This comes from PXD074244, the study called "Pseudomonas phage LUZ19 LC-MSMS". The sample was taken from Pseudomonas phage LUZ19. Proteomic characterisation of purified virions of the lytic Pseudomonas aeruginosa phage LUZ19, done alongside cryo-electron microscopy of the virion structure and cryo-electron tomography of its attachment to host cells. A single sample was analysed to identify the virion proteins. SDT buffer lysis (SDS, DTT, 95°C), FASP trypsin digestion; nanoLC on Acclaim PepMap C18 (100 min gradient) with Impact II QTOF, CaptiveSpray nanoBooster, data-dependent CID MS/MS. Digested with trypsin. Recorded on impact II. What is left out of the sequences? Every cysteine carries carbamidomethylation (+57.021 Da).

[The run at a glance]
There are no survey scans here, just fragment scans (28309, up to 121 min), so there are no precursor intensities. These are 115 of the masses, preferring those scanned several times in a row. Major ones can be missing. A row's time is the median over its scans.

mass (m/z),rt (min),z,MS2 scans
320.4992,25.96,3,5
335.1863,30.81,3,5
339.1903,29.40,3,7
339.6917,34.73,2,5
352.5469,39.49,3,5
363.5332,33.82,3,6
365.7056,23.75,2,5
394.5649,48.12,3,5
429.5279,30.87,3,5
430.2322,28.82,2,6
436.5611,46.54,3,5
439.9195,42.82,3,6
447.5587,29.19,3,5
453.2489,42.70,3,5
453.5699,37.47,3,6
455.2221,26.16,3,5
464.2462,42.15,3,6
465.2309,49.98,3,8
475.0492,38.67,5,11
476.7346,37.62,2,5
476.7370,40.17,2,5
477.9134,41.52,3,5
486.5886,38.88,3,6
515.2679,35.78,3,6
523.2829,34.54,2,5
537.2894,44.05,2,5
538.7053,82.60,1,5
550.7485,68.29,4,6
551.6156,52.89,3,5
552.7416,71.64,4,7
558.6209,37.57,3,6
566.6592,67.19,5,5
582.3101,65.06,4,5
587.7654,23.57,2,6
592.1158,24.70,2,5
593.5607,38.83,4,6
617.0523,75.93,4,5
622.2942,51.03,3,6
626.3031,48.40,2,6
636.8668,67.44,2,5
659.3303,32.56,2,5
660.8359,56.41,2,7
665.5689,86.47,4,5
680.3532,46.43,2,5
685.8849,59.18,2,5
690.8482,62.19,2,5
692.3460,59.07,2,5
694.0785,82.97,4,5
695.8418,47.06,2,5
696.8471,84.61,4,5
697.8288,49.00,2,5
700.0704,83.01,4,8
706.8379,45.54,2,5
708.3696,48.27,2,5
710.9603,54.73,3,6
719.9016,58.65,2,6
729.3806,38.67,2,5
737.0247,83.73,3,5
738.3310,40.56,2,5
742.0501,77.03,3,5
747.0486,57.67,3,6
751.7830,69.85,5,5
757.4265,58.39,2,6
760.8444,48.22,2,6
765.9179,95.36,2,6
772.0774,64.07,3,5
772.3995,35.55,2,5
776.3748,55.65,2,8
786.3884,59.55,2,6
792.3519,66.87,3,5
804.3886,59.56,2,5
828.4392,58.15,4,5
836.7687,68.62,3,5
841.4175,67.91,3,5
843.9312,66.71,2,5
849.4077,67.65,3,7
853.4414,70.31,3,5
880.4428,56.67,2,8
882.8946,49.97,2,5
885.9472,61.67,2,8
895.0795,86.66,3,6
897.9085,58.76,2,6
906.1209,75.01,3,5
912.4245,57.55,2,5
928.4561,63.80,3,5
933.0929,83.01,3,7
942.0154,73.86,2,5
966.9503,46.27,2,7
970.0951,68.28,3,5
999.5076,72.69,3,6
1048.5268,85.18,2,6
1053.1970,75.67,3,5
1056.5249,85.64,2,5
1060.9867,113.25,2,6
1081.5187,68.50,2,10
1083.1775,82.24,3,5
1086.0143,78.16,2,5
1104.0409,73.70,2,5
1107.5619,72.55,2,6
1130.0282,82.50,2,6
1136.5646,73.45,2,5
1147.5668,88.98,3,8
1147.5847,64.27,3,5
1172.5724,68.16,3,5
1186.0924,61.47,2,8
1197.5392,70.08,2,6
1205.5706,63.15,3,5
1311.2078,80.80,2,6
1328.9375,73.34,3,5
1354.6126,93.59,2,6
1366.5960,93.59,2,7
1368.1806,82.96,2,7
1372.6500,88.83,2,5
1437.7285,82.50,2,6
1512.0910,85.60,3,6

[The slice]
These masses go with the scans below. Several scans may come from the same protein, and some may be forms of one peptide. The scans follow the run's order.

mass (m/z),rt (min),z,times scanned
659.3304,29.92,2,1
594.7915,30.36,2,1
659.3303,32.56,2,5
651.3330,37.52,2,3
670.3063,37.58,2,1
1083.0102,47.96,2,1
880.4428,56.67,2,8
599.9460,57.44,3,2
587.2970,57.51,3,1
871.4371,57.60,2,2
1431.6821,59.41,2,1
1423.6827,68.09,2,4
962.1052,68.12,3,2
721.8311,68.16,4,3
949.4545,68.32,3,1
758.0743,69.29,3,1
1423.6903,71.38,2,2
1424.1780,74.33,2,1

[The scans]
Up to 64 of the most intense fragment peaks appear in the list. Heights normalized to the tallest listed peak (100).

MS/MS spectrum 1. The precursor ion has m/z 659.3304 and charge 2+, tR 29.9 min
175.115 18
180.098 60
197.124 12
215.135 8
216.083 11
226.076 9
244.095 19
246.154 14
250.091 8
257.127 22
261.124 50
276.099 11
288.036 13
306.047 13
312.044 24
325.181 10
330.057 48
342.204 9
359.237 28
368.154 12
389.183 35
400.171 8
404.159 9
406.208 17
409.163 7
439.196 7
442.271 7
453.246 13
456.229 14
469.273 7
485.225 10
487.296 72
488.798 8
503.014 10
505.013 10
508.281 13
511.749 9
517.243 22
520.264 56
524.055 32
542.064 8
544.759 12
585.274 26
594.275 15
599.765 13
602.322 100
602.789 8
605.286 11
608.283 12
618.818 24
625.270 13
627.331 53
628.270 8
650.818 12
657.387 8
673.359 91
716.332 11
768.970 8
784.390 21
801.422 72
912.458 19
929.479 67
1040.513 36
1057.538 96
Peptide: LM[Oxidation]QQQADQLAR
Estimated confidence: 0.99
Runners-up: none close
Marked peaks:
  602.322 y5
  1057.538 y9
  673.359 y6
  487.296 y4
  801.422 y7
  929.479 y8
  520.264 y9-H2O++
  627.331 precursor-CH4SO++
  261.124 b2
  1040.513 y9-NH3
  389.183 b3
  359.237 y3
  517.243 b4
  784.390 y7-NH3
  912.458 y8-NH3
  175.115 y1
  594.275 y10-NH3++
  246.154 y2
  456.229 y8-H2O++
  453.246 b4-CH4SO
  650.818 precursor-NH3++
  276.099 int M[Oxidation]Q
  716.332 b6
  404.159 int M[Oxidation]QQ
  602.789 y10++
  628.270 b5-NH3

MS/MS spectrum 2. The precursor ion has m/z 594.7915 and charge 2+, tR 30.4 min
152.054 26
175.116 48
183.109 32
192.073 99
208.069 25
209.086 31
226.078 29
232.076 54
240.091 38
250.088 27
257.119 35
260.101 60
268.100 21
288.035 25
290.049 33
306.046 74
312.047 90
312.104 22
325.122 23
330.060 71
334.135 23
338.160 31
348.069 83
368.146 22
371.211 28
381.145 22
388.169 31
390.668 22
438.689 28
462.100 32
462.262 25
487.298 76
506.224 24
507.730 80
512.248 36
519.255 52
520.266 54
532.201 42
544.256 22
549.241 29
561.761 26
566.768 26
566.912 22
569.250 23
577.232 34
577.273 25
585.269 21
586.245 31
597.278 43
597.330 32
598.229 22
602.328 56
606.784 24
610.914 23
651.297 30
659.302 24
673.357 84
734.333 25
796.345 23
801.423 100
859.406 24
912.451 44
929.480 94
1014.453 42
Relative to scan 1, this peptide measures about 129.08 Da lighter. Shared peaks include scan 1's y1, y4, y5, y6, y7 and y8. Shifted by that mass: scan 1's b4 to 388.169 (b3 here).
Peptide: MQQQADQLAR
Estimated confidence: 0.99
Runners-up: none close
Marked peaks:
  801.423 y7
  929.480 y8
  673.357 y6
  487.298 y4
  602.328 y5
  520.266 y9-H2O++
  175.116 y1
  912.451 y8-NH3
  1014.453 b9
  388.169 b3
  569.250 b5-H2O

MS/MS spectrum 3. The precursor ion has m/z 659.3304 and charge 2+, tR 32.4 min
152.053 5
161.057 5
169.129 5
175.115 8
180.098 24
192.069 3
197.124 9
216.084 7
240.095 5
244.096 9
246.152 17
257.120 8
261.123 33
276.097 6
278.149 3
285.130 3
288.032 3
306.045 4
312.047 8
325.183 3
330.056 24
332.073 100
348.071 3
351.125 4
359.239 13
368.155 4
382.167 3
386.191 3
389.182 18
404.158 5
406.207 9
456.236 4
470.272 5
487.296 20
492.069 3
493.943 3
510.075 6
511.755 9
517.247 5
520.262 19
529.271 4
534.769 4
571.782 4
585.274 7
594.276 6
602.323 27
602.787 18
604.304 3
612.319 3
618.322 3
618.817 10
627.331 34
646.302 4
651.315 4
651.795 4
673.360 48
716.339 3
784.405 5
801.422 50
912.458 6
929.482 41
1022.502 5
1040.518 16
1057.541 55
The same precursor as scan 1, but 2 min later. Shared peaks include scan 1's y3, y4, y5, y6, y7, y8, y9 and y10++.
Peptide: LM[Oxidation]QQQADQLAR
Estimated confidence: 0.99
Runners-up: none close
Marked peaks:
  1057.541 y9
  801.422 y7
  673.360 y6
  929.482 y8
  627.331 precursor-CH4SO++
  261.123 b2
  602.323 y5
  487.296 y4
  520.262 y9-H2O++
  602.787 y10++
  389.182 b3
  246.152 y2
  1040.518 y9-NH3
  359.239 y3
  912.458 y8-NH3
  594.276 y10-NH3++
  784.405 y7-NH3
  470.272 y4-NH3
  517.247 b4
  404.158 int M[Oxidation]QQ
  529.271 y9++
  456.236 y8-H2O++
  716.339 b6

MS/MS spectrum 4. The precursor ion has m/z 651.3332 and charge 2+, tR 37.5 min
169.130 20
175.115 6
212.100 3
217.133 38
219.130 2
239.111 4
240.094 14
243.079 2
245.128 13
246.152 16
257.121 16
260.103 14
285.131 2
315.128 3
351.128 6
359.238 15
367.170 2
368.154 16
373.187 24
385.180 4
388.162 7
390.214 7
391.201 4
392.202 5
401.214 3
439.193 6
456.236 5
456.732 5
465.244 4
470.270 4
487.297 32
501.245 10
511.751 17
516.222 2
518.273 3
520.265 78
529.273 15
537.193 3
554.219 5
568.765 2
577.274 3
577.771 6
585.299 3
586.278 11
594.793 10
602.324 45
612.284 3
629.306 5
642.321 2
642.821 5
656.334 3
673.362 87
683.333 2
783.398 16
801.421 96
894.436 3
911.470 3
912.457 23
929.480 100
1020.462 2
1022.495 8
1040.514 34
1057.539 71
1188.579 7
Against scan 1, this peptide measures about 15.99 Da lighter. Shared peaks include that scan's y2, y3, y4, y5, y6, y7, y8 and y9. Moved by the same mass, divided by the ion's charge: scan 1's b2 to 245.128, b3 to 373.187, b4 to 501.245, y10++ to 594.793.
Peptide: LMQQQADQLAR
Estimated confidence: 0.99
Runners-up: none close
Marked peaks:
  929.480 y8
  801.421 y7
  673.362 y6
  520.265 y9-H2O++
  1057.539 y9
  602.324 y5
  217.133 a2
  1040.514 y9-NH3
  487.297 y4
  373.187 b3
  912.457 y8-NH3
  246.152 y2
  359.238 y3
  529.273 y9++
  245.128 b2
  586.278 y10-NH3++
  594.793 y10++
  501.245 b4
  1188.579 y10
  388.162 int MQQ
  456.236 y8-H2O++
  456.732 y8-NH3++
  629.306 b5
  642.821 precursor-NH3++
  470.270 y4-NH3
  465.244 y8++
  385.180 int QQQ
  911.470 y8-H2O
  401.214 y7++
  315.128 int QAD
  585.299 y5-NH3
  612.284 b5-NH3
  656.334 y6-NH3
  516.222 int MQQQ

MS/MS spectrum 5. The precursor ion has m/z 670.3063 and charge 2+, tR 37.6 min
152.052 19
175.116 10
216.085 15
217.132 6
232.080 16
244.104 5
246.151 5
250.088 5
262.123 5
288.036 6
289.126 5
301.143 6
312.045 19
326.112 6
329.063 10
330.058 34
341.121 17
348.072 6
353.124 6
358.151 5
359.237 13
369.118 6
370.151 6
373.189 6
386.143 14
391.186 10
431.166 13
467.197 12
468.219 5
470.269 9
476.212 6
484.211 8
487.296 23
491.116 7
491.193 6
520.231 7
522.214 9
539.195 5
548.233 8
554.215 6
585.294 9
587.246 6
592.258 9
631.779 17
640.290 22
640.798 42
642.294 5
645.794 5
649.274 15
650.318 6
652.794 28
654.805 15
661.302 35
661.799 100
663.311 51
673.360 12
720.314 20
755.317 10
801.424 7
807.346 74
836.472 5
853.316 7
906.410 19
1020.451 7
Peptide: no confident match

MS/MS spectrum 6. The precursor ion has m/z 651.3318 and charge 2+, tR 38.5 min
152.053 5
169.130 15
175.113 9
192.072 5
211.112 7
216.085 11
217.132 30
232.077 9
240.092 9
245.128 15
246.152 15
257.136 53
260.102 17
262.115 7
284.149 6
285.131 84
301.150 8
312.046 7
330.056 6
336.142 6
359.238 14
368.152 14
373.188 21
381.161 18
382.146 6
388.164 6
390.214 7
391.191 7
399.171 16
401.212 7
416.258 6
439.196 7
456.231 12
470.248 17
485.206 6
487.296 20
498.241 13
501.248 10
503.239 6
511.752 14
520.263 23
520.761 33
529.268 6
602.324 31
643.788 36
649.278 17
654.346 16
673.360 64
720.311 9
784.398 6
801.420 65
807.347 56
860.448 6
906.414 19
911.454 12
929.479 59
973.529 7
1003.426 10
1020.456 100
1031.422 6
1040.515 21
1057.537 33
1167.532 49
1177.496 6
The same precursor as scan 4. The peaks in common include scan 4's y4, y5, y6, y7, y7++, y8, y9 and y9++.
Peptide: LMQQQADQLAR
Estimated confidence: 0.99
Runners-up: none close
Marked peaks:
  801.420 y7
  673.360 y6
  929.479 y8
  1057.537 y9
  520.761 y9-NH3++
  602.324 y5
  520.263 y9-H2O++
  373.188 b3
  1040.515 y9-NH3
  487.296 y4
  246.152 y2
  245.128 b2
  359.238 y3
  456.231 y8-H2O++
  911.454 y8-H2O
  501.248 b4
  401.212 y7++
  529.268 y9++
  784.398 y7-NH3
  388.164 int MQQ

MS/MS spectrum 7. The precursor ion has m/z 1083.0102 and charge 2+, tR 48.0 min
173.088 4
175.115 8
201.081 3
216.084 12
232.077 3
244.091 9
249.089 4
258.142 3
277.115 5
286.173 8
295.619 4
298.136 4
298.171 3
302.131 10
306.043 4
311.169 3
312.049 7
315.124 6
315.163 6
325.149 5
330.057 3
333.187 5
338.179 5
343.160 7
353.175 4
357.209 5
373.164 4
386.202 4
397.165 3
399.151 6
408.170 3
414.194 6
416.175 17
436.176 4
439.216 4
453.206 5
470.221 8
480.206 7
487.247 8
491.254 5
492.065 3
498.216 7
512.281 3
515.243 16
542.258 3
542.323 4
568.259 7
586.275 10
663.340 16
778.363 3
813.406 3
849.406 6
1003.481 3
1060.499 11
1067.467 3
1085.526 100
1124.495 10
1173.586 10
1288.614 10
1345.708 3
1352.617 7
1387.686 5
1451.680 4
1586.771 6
Peptide: TAENVAQVDLGAM[Oxidation]ADATGTGTR
Estimated confidence: 0.99
Runners-up: none close
Marked peaks:
  416.175 b4
  663.340 y7
  515.243 b5
  1060.499 y12-CH4SO
  1124.495 y12
  302.131 b3
  1288.614 y14-CH4SO
  586.275 b6
  1173.586 y13-CH4SO
  175.115 y1
  487.247 a5
  343.160 int ENV
  498.216 b5-NH3
  1352.617 y14
  849.406 y9
  1586.771 y17-CH4SO
  414.194 int AENV
  399.151 b4-NH3
  491.254 y5
  325.149 int ENV-H2O
  333.187 y3
  173.088 b2
  1451.680 y15
  813.406 b8
  1067.467 y11
  778.363 y8
  1003.481 y11-CH4SO

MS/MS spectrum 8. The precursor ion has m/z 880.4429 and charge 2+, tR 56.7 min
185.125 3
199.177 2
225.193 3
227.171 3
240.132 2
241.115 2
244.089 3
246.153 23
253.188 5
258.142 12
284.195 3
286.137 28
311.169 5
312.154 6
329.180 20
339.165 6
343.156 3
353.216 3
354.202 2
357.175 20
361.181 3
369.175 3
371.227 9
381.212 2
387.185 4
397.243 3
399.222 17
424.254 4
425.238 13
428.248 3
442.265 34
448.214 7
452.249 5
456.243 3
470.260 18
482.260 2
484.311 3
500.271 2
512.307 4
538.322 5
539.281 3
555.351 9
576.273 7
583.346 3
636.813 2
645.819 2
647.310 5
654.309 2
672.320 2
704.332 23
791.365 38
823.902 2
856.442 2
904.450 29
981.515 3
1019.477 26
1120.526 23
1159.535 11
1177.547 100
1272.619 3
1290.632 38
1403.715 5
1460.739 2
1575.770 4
Peptide: LADGLLGTDLSGAQSDAR
Estimated confidence: 0.99
Runners-up: none close
Marked peaks:
  1177.547 y12
  1290.632 y13
  791.365 y8
  442.265 a5
  904.450 y9
  1019.477 y10
  704.332 y7
  246.153 y2
  1120.526 y11
  329.180 a4
  357.175 b4
  470.260 b5
  399.222 int DGLL
  1159.535 y12-H2O
  555.351 a6
  576.273 y5
  448.214 y4
  339.165 b4-H2O
  647.310 y6
  452.249 b5-H2O
  1403.715 y14
  387.185 int LGTD
  1575.770 y16
  583.346 b6
  1272.619 y13-H2O
  284.195 int GLL
  361.181 y3
  636.813 y13-H2O++
  1460.739 y15
  856.442 b9
  645.819 y13++
  823.902 y17++

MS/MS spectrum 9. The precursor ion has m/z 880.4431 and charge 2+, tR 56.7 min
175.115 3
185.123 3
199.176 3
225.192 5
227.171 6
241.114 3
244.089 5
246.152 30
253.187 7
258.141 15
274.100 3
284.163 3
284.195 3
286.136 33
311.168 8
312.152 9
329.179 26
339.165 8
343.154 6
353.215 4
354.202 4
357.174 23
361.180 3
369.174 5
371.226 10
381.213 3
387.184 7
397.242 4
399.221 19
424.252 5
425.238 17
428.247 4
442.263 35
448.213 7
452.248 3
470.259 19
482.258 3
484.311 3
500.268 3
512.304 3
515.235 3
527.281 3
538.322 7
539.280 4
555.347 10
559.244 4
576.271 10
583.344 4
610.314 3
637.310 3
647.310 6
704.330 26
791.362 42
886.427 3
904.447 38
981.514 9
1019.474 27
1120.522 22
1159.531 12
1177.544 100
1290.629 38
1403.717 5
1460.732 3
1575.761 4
Same precursor as scan 8 and at about the same time. Shared peaks include that scan's y9, y10, y11, y12, y13, y14, y15 and y16.
Peptide: LADGLLGTDLSGAQSDAR
Estimated confidence: 0.99
Runners-up: none close
Marked peaks:
  1177.544 y12
  791.362 y8
  1290.629 y13
  904.447 y9
  442.263 a5
  1019.474 y10
  329.179 a4
  704.330 y7
  357.174 b4
  1120.522 y11
  399.221 int DGLL
  470.259 b5
  1159.531 y12-H2O
  576.271 y5
  555.347 a6
  339.165 b4-H2O
  448.213 y4
  387.184 int LGTD
  647.310 y6
  1403.717 y14
  1575.761 y16
  583.344 b6
  559.244 y5-NH3
  274.100 int GTD
  361.180 y3
  452.248 b5-H2O
  637.310 y13-NH3++
  284.195 int GLL
  1460.732 y15

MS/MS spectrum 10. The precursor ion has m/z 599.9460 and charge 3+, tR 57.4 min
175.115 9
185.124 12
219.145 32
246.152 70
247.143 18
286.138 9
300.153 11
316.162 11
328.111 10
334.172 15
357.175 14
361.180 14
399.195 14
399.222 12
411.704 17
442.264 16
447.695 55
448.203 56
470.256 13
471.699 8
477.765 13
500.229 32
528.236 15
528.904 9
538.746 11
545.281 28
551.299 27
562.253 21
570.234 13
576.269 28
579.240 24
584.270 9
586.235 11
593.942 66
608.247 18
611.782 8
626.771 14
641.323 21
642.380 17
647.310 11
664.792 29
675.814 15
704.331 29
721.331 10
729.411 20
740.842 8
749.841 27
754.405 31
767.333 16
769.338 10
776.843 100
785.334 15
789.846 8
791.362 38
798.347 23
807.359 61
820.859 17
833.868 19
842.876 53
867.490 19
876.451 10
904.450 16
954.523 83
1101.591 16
Against scan 9, the neutral mass is about 37.94 Da heavier. The peaks in common include scan 9's b4, b5, y3, y5, y6, y7, y8 and y9.
Peptide: LADGLLGTDLSGAQSDAR with a calcium ion in place of two protons (+37.947 Da) (unlocalised)
Estimated confidence: 0.90
Runners-up: none close
Marked peaks:
  246.152 y2
  593.942 precursor-H2O+++
  807.359 y16++
  842.876 y17++
  791.362 y8
  500.229 y15+++
  704.331 y7
  664.792 y13++
  576.269 y5
  749.841 y15++
  798.347 y16-H2O++
  562.253 y17+++
  833.868 y17-H2O++
  608.247 y12++
  904.450 y9
  442.264 a5
  357.175 b4
  361.180 y3
  470.256 b5
  399.222 int DGLL
  300.153 b3
  647.310 y6
  721.331 y14++
  286.138 int DGL
  740.842 y15-H2O++

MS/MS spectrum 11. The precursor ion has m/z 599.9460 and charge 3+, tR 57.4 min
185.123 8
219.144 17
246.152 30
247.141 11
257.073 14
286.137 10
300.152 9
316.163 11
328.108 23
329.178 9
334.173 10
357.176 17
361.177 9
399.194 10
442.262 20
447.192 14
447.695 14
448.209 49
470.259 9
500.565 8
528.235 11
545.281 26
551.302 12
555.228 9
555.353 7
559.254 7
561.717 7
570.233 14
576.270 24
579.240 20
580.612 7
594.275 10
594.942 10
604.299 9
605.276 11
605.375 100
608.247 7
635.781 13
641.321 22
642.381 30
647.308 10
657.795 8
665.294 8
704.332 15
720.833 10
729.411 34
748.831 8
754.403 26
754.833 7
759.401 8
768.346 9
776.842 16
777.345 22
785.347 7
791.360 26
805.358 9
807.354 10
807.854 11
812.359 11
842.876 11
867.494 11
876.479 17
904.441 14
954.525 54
The same precursor as scan 10 and at about the same time. Shared peaks include scan 10's y5, y6, y7, y8, y9, y12++, y16++ and y17++.
Peptide: LADGLLGTDLSGAQSDAR with a calcium ion in place of two protons (+37.947 Da) (unlocalised)
Estimated confidence: 0.90
Runners-up: none close
Marked peaks:
  448.209 y4
  246.152 y2
  791.360 y8
  576.270 y5
  442.262 a5
  357.176 b4
  704.332 y7
  904.441 y9
  842.876 y17++
  807.854 y16++ 13C
  286.137 int DGL
  594.275 precursor-NH3+++
  807.354 y16++
  647.308 y6
  329.178 a4
  470.259 b5
  361.177 y3
  300.152 b3
  608.247 y12++

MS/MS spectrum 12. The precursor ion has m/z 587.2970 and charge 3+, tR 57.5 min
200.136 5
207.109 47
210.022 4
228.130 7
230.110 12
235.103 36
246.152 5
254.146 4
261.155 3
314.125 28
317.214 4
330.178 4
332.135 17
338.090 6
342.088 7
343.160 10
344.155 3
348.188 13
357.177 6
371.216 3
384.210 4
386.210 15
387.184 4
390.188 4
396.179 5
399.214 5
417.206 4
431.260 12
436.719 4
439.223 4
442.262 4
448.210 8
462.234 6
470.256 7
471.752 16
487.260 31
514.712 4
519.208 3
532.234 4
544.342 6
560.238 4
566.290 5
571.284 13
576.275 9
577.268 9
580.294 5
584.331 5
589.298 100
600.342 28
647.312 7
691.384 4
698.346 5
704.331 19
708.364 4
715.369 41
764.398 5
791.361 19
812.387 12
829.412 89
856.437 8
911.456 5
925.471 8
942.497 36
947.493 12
The same neutral mass as scan 8, in a different charge state. Recurring here: that scan's b5, b9, y2, y4, y5, y6, y7 and y8.
Peptide: LADGLLGTDLSGAQSDAR
Estimated confidence: 0.90
Runners-up: none close
Marked peaks:
  704.331 y7
  791.361 y8
  576.275 y5
  856.437 b9
  448.210 y4
  647.312 y6
  470.256 b5
  357.177 b4
  246.152 y2
  396.179 y8++
  442.262 a5
  387.184 y8-H2O++
  344.155 y3-NH3

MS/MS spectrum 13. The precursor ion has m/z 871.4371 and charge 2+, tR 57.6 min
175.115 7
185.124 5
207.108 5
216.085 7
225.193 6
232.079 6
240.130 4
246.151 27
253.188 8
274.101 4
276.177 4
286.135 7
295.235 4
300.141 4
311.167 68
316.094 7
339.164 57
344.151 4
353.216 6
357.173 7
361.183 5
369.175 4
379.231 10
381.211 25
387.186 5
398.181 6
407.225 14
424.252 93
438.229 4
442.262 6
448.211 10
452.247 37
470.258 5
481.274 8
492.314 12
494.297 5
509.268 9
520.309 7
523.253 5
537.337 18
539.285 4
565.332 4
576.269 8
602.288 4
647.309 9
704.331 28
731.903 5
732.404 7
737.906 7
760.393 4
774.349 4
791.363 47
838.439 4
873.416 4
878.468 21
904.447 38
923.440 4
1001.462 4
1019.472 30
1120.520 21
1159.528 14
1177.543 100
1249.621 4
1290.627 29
Against scan 12, the neutral mass is about 18.01 Da lighter. Recurring here: that scan's y4, y5, y6, y7 and y8. Shifted by that mass: scan 12's b4 to 339.164, b5 to 452.247.
Peptide: LAD[Dehydrated]GLLGTDLSGAQSDAR
Estimated confidence: 0.85
Runners-up: none close
Marked peaks:
  1177.543 y12
  424.252 a5
  339.164 b4
  791.363 y8
  904.447 y9
  452.247 b5
  1019.472 y10
  1290.627 y13
  704.331 y7
  381.211 int D[Dehydrated]GLL
  1120.520 y11
  537.337 a6
  1159.528 y12-H2O
  448.211 y4
  647.309 y6
  576.269 y5
  361.183 y3
  387.186 int LGTD
  1001.462 y10-H2O
  565.332 b6
  344.151 y3-NH3
  274.101 int GTD

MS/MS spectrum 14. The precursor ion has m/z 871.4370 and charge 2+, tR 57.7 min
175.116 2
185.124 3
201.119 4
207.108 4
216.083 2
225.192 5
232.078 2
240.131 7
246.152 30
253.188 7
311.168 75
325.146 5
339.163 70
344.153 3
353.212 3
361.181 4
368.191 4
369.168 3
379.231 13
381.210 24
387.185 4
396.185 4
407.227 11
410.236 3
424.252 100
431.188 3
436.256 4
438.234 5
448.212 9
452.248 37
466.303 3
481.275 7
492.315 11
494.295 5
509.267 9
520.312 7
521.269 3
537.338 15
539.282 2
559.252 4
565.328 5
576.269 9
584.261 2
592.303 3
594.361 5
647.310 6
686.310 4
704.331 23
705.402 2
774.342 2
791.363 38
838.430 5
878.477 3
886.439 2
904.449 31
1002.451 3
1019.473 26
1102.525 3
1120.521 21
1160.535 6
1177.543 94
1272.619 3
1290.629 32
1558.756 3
The same precursor as scan 13 and at about the same time. The peaks in common include scan 13's y6, y7, y8, y9, y10, y11, y12 and y13.
Peptide: LAD[Dehydrated]GLLGTDLSGAQSDAR
Estimated confidence: 0.85
Runners-up: none close
Marked peaks:
  424.252 a5
  1177.543 y12
  311.168 a4
  339.163 b4
  791.363 y8
  452.248 b5
  1290.629 y13
  904.449 y9
  246.152 y2
  1019.473 y10
  381.210 int D[Dehydrated]GLL
  704.331 y7
  1120.521 y11
  537.338 a6
  448.212 y4
  576.269 y5
  647.310 y6
  565.328 b6
  838.430 b9
  387.185 int LGTD
  559.252 y5-NH3
  361.181 y3
  686.310 y7-H2O
  1272.619 y13-H2O
  431.188 y4-NH3
  344.153 y3-NH3
  1102.525 y11-H2O
  1002.451 y10-NH3
  175.116 y1
  886.439 y9-H2O
  774.342 y8-NH3
  705.402 b8-H2O

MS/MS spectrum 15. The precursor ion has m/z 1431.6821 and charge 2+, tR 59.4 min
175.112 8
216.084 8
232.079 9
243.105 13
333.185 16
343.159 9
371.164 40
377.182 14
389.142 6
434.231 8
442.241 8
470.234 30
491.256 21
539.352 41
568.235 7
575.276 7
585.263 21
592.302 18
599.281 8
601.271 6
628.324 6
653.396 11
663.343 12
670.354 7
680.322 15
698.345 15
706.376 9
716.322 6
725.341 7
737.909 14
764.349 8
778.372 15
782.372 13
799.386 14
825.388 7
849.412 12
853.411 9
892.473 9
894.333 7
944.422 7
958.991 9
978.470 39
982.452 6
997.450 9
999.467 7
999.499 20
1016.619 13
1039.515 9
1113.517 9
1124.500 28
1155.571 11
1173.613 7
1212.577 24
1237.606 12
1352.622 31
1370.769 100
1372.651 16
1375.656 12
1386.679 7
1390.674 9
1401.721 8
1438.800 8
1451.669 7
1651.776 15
Compared with scan 7, the neutral mass is about 697.34 Da heavier. Shared peaks include that scan's y3, y5, y7, y8, y9, y12, y14 and y15. Shifted by that mass: scan 7's b3 to 999.467 (b9 here), b4 to 1113.517 (b10 here), b5 to 1212.577 (b11 here).
Peptide: NQQVDLTAENVAQVDLGAM[Oxidation]ADATGTGTR
Estimated confidence: 0.99
Runners-up: none close
Marked peaks:
  371.164 b3
  1352.622 y14
  470.234 b4
  1124.500 y12
  1212.577 b11
  585.263 b5
  491.256 y5
  592.302 y6
  333.185 y3
  698.345 b6
  778.372 y8
  799.386 b7
  243.105 b2
  782.372 b7-NH3
  1237.606 y13
  849.412 y9
  663.343 y7
  343.159 int QVD
  1113.517 b10
  853.411 b8-NH3
  442.241 a4
  434.231 y4
  999.467 b9
  670.354 a6
  568.235 b5-NH3
  1451.669 y15
  575.276 y6-NH3
  982.452 b9-NH3

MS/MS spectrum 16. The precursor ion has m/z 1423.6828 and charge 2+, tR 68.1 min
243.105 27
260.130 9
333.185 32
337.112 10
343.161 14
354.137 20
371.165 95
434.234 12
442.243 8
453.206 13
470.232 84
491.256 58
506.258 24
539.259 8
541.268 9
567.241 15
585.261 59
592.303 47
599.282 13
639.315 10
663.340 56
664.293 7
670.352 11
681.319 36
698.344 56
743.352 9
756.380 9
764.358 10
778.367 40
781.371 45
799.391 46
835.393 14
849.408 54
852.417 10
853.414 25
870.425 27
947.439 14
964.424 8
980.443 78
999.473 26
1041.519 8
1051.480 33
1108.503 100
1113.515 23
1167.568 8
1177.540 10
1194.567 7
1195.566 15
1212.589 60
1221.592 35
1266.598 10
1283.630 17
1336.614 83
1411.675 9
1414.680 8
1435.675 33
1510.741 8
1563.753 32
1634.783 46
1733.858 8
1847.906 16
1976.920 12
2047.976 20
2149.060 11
Relative to scan 15, the neutral mass is about 16.00 Da lighter. Recurring here: scan 15's b11, y3, y4, y5, y6, y7, y8 and y9. Shifted by that mass: that scan's y12 to 1108.503, y13 to 1221.592, y14 to 1336.614, y15 to 1435.675.
Peptide: NQQVDLTAENVAQVDLGAMADATGTGTR
Estimated confidence: 0.99
Runners-up: none close
Marked peaks:
  1108.503 y12
  371.165 b3
  470.232 b4
  1336.614 y14
  980.443 y10
  1212.589 b11
  585.261 b5
  491.256 y5
  698.344 b6
  663.340 y7
  849.408 y9
  592.303 y6
  799.391 b7
  1634.783 y17
  781.371 b7-H2O
  778.367 y8
  681.319 b6-NH3
  1221.592 y13
  1051.480 y11
  1435.675 y15
  333.185 y3
  1563.753 y16
  243.105 b2
  870.425 b8
  999.473 b9
  853.414 b8-NH3
  1113.515 b10
  354.137 b3-NH3
  2047.976 y21
  1283.630 b12
  1847.906 y19
  1195.566 b11-NH3
  343.161 int QVD
  453.206 b4-NH3
  434.234 y4
  1976.920 y20
  670.352 a6
  2149.060 y22
  1266.598 b12-NH3
  852.417 b8-H2O
  1411.675 b13
  1733.858 y18
  1414.680 precursor-H2O++
  1510.741 b14
  442.243 a4
  1194.567 b11-H2O

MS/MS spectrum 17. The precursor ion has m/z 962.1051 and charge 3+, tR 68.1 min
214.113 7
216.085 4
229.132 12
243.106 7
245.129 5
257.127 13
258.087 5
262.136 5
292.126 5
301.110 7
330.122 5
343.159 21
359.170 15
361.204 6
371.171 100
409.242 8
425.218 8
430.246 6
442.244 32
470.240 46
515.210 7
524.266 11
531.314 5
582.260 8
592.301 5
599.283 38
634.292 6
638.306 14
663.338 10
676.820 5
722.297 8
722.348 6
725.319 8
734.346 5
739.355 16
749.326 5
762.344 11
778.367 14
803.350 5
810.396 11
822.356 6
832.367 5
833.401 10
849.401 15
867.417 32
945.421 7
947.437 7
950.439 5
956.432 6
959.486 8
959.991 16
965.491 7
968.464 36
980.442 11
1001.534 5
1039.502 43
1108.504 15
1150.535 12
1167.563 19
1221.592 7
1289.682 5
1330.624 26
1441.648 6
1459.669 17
Peptide: NQQVDLTAENVAQVDLGAMADATGTGTR and a calcium ion in place of two protons (+37.947 Da), position not fixed by the fragments
Estimated confidence: 0.40
Runners-up: none close
Marked peaks:
  371.171 b3
  470.240 b4
  867.417 y18++
  343.159 int QVD
  1108.504 y12
  849.401 y9
  778.367 y8
  1150.535 y23++
  980.442 y10
  663.338 y7
  243.106 b2
  1221.592 y13
  956.432 precursor-NH3+++
  832.367 y9-NH3
  592.301 y6

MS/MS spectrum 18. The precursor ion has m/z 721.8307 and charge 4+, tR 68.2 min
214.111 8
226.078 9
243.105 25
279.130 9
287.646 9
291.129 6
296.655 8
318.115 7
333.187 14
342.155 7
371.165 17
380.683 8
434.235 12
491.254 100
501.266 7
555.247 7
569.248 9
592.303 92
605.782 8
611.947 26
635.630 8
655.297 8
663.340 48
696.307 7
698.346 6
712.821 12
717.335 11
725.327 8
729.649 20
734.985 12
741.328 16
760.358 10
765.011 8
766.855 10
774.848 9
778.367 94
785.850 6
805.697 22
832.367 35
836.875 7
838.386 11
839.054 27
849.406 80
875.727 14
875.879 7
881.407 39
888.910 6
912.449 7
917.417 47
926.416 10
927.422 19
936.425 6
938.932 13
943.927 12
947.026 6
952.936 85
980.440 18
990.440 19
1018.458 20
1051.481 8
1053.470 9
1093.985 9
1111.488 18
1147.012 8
Peptide: NQQVDLTAENVAQVDLGAMADATGTGTR plus a potassium ion in place of a proton (+37.956 Da), site not determined
Estimated confidence: 0.40
Runners-up: none close
Marked peaks:
  491.254 y5
  778.367 y8
  592.303 y6
  849.406 y9
  663.340 y7
  243.105 b2
  980.440 y10
  371.165 b3
  333.187 y3
  434.235 y4
  717.335 precursor-H2O++++
  760.358 y8-H2O
  1093.985 y22++
  226.078 b2-NH3
  287.646 y6-H2O++
  380.683 y8-H2O++
  296.655 y6++
  1051.481 y11
  836.875 y17++
  698.346 b6

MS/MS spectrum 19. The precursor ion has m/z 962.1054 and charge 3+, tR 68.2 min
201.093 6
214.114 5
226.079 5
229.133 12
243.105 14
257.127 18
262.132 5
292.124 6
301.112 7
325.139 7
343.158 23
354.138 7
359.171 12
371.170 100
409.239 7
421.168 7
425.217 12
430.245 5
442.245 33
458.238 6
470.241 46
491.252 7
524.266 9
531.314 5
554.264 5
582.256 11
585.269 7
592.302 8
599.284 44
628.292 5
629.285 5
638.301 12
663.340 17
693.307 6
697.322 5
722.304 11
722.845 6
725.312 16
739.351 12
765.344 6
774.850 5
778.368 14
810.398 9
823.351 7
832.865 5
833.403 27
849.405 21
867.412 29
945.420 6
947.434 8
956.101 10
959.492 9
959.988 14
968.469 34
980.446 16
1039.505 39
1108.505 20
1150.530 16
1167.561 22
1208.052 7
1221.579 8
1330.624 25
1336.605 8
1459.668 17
Compared with scan 16, this peptide measures about 37.94 Da heavier. Recurring here: scan 16's y6, y7, y8, y9, y10, y12, y13 and y14.
Peptide: NQQVDLTAENVAQVDLGAMADATGTGTR with a calcium ion in place of two protons (+37.947 Da) (unlocalised)
Estimated confidence: 0.90
Runners-up: none close
Marked peaks:
  371.170 b3
  470.241 b4
  867.412 y18++
  343.158 int QVD
  849.405 y9
  1108.505 y12
  663.340 y7
  980.446 y10
  1150.530 y23++
  778.368 y8
  243.105 b2
  956.101 precursor-H2O+++
  1336.605 y14
  1221.579 y13
  592.302 y6
  585.269 b5
  491.252 y5
  1208.052 y24++
  354.138 b3-NH3
  226.079 b2-NH3

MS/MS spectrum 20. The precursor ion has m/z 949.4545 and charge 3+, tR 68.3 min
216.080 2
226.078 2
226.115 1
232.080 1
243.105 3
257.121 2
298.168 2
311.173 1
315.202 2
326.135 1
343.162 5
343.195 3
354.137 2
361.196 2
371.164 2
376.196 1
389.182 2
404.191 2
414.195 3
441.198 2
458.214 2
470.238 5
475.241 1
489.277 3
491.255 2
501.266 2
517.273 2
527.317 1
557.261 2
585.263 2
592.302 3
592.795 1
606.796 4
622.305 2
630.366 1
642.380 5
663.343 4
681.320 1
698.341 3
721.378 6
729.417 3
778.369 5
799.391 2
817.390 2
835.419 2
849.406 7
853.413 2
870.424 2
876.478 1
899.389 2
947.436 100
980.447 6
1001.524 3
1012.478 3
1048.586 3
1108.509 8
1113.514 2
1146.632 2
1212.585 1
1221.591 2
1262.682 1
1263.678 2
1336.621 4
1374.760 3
Same neutral mass as scan 16, at another charge and at about the same time. Recurring here: that scan's y6, y7, y8, y9, y10, y12, y13 and y14.
Peptide: NQQVDLTAENVAQVDLGAMADATGTGTR
Estimated confidence: 0.99
Runners-up: none close
Marked peaks:
  1108.509 y12
  849.406 y9
  980.447 y10
  778.369 y8
  343.162 int QVD
  470.238 b4
  663.343 y7
  1336.621 y14
  698.341 b6
  592.302 y6
  414.195 int AENV
  243.105 b2
  371.164 b3
  585.263 b5
  870.424 b8
  354.137 b3-NH3
  1113.514 b10
  226.078 b2-NH3
  799.391 b7
  1221.591 y13
  853.413 b8-NH3
  491.255 y5
  1212.585 b11
  681.320 b6-NH3

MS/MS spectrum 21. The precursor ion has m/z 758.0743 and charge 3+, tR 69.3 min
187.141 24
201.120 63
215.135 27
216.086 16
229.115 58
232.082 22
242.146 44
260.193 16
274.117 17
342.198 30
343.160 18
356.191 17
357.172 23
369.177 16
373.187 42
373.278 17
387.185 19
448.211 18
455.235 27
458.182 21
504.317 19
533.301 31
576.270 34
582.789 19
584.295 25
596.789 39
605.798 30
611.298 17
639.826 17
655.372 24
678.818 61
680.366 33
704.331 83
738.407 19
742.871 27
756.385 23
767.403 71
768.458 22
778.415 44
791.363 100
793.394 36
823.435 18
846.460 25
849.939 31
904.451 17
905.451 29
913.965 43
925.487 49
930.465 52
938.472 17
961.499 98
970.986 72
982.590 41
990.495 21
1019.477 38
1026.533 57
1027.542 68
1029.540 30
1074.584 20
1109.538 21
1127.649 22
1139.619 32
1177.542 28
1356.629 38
Against scan 9, the neutral mass is about 512.33 Da heavier. The peaks in common include that scan's y4, y5, y7, y8, y9, y10 and y12. Moved by the same mass: that scan's b5 to 982.590 (b10 here).
Peptide: TIIGKLADGLLGTDLSGAQSDAR
Estimated confidence: 0.90
Runners-up: none close
Marked peaks:
  791.363 y8
  704.331 y7
  982.590 b10
  1019.477 y10
  576.270 y5
  1029.540 y21++
  1177.542 y12
  215.135 b2
  187.141 a2
  387.185 y8-H2O++
  448.211 y4
  904.451 y9

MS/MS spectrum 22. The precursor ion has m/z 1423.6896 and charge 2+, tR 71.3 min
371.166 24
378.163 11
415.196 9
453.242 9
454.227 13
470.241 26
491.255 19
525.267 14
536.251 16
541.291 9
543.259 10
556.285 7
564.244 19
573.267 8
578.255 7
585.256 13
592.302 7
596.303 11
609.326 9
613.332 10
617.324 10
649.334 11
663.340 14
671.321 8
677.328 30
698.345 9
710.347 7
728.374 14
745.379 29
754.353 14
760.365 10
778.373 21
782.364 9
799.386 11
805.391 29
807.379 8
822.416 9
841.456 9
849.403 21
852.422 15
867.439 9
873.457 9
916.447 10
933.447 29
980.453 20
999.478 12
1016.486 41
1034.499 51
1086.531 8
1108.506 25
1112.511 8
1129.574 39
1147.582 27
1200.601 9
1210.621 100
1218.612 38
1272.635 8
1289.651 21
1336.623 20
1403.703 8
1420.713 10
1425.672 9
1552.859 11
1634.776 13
Same precursor as scan 16, but 3 min later. Shared peaks include scan 16's y6, y7, y8, y9, y10, y12, y14 and y17.
Peptide: NQQVDLTAENVAQVDLGAMADATGTGTR
Estimated confidence: 0.90
Runners-up: none close
Marked peaks:
  470.241 b4
  1108.506 y12
  371.166 b3
  778.373 y8
  849.403 y9
  980.453 y10
  1336.623 y14
  491.255 y5
  852.422 b8-H2O
  663.340 y7
  585.256 b5
  1634.776 y17
  999.478 b9
  799.386 b7
  760.365 y8-H2O
  867.439 y18++
  782.364 y16++
  698.345 b6
  592.302 y6

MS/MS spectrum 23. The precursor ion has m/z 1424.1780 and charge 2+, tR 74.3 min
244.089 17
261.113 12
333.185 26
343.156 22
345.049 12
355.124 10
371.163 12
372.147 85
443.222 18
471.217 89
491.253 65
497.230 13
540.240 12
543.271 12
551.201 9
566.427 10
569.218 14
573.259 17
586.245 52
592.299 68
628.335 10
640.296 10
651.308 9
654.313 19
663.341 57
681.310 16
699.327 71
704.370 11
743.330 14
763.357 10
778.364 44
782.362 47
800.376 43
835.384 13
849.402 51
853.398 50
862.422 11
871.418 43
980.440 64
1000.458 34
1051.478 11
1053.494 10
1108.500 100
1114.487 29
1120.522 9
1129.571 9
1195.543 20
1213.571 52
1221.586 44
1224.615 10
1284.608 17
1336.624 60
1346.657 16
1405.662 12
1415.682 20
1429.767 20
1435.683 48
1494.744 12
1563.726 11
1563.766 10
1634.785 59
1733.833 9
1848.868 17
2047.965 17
Against scan 22, this peptide measures about 0.98 Da heavier. The peaks in common include scan 22's y7, y8, y9, y10, y12, y14, y16++ and y17. Shifted by that mass: scan 22's b3 to 372.147, b4 to 471.217, b5 to 586.245, b6 to 699.327, b7 to 800.376.
Peptide: N[Deamidated]QQVDLTAENVAQVDLGAMADATGTGTR
Estimated confidence: 0.98
Runners-up: none close
Marked peaks:
  1108.500 y12
  471.217 b4
  372.147 b3
  699.327 b6
  592.299 y6
  491.253 y5
  980.440 y10
  1336.624 y14
  1634.785 y17
  663.341 y7
  1213.571 b11
  586.245 b5
  849.402 y9
  853.398 b8-H2O
  1435.683 y15
  782.362 y16++
  778.364 y8
  1221.586 y13
  800.376 b7
  871.418 b8
  1000.458 b9
  1114.487 b10
  333.185 y3
  1195.543 b11-H2O
  1415.682 precursor-NH3++
  443.222 a4
  2047.965 y21
  244.089 b2
  1284.608 b12
  681.310 b6-H2O
  569.218 b5-NH3
  1051.478 y11
  1563.726 y16
  355.124 b3-NH3
  1733.833 y18

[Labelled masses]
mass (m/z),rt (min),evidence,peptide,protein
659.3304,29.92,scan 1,LM[Oxidation]QQQADQLAR,gp29
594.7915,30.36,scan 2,MQQQADQLAR,gp29
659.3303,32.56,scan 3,LM[Oxidation]QQQADQLAR,gp29
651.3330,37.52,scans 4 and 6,LMQQQADQLAR,gp29
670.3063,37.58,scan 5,unassigned,-
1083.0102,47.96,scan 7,TAENVAQVDLGAM[Oxidation]ADATGTGTR,gp29
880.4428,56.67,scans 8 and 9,LADGLLGTDLSGAQSDAR,gp29
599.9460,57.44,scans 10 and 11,"LADGLLGTDLSGAQSDAR and a calcium ion in place of two protons (+37.947 Da), position not fixed by the fragments",gp29
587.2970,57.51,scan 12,LADGLLGTDLSGAQSDAR,gp29
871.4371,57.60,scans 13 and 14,LAD[Dehydrated]GLLGTDLSGAQSDAR,gp29
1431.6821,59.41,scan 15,NQQVDLTAENVAQVDLGAM[Oxidation]ADATGTGTR,gp29
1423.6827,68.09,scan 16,NQQVDLTAENVAQVDLGAMADATGTGTR,gp29
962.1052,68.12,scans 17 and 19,"NQQVDLTAENVAQVDLGAMADATGTGTR, carrying a calcium ion in place of two protons (+37.947 Da) at an undetermined site",gp29
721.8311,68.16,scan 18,"NQQVDLTAENVAQVDLGAMADATGTGTR, carrying a potassium ion in place of a proton (+37.956 Da) at an undetermined site (only a guess)","gp29, if the peptide is right"
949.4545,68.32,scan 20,NQQVDLTAENVAQVDLGAMADATGTGTR,gp29
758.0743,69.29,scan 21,TIIGKLADGLLGTDLSGAQSDAR,gp29
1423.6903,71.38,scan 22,NQQVDLTAENVAQVDLGAMADATGTGTR,gp29
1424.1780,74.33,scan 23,N[Deamidated]QQVDLTAENVAQVDLGAMADATGTGTR,gp29

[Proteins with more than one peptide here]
- Scans 1, 2, 3, 4, 6, 7, 8, 9, 10, 11, 12, 13, 14, 15, 16, 19, 20, 21, 22 and 23: 6 peptides of Uncharacterized protein gp29 (gp29, A9J7B2). These scans cover residues 5-27 and 35-73 of its 91 residues. Scans 17 and 18 may belong here too.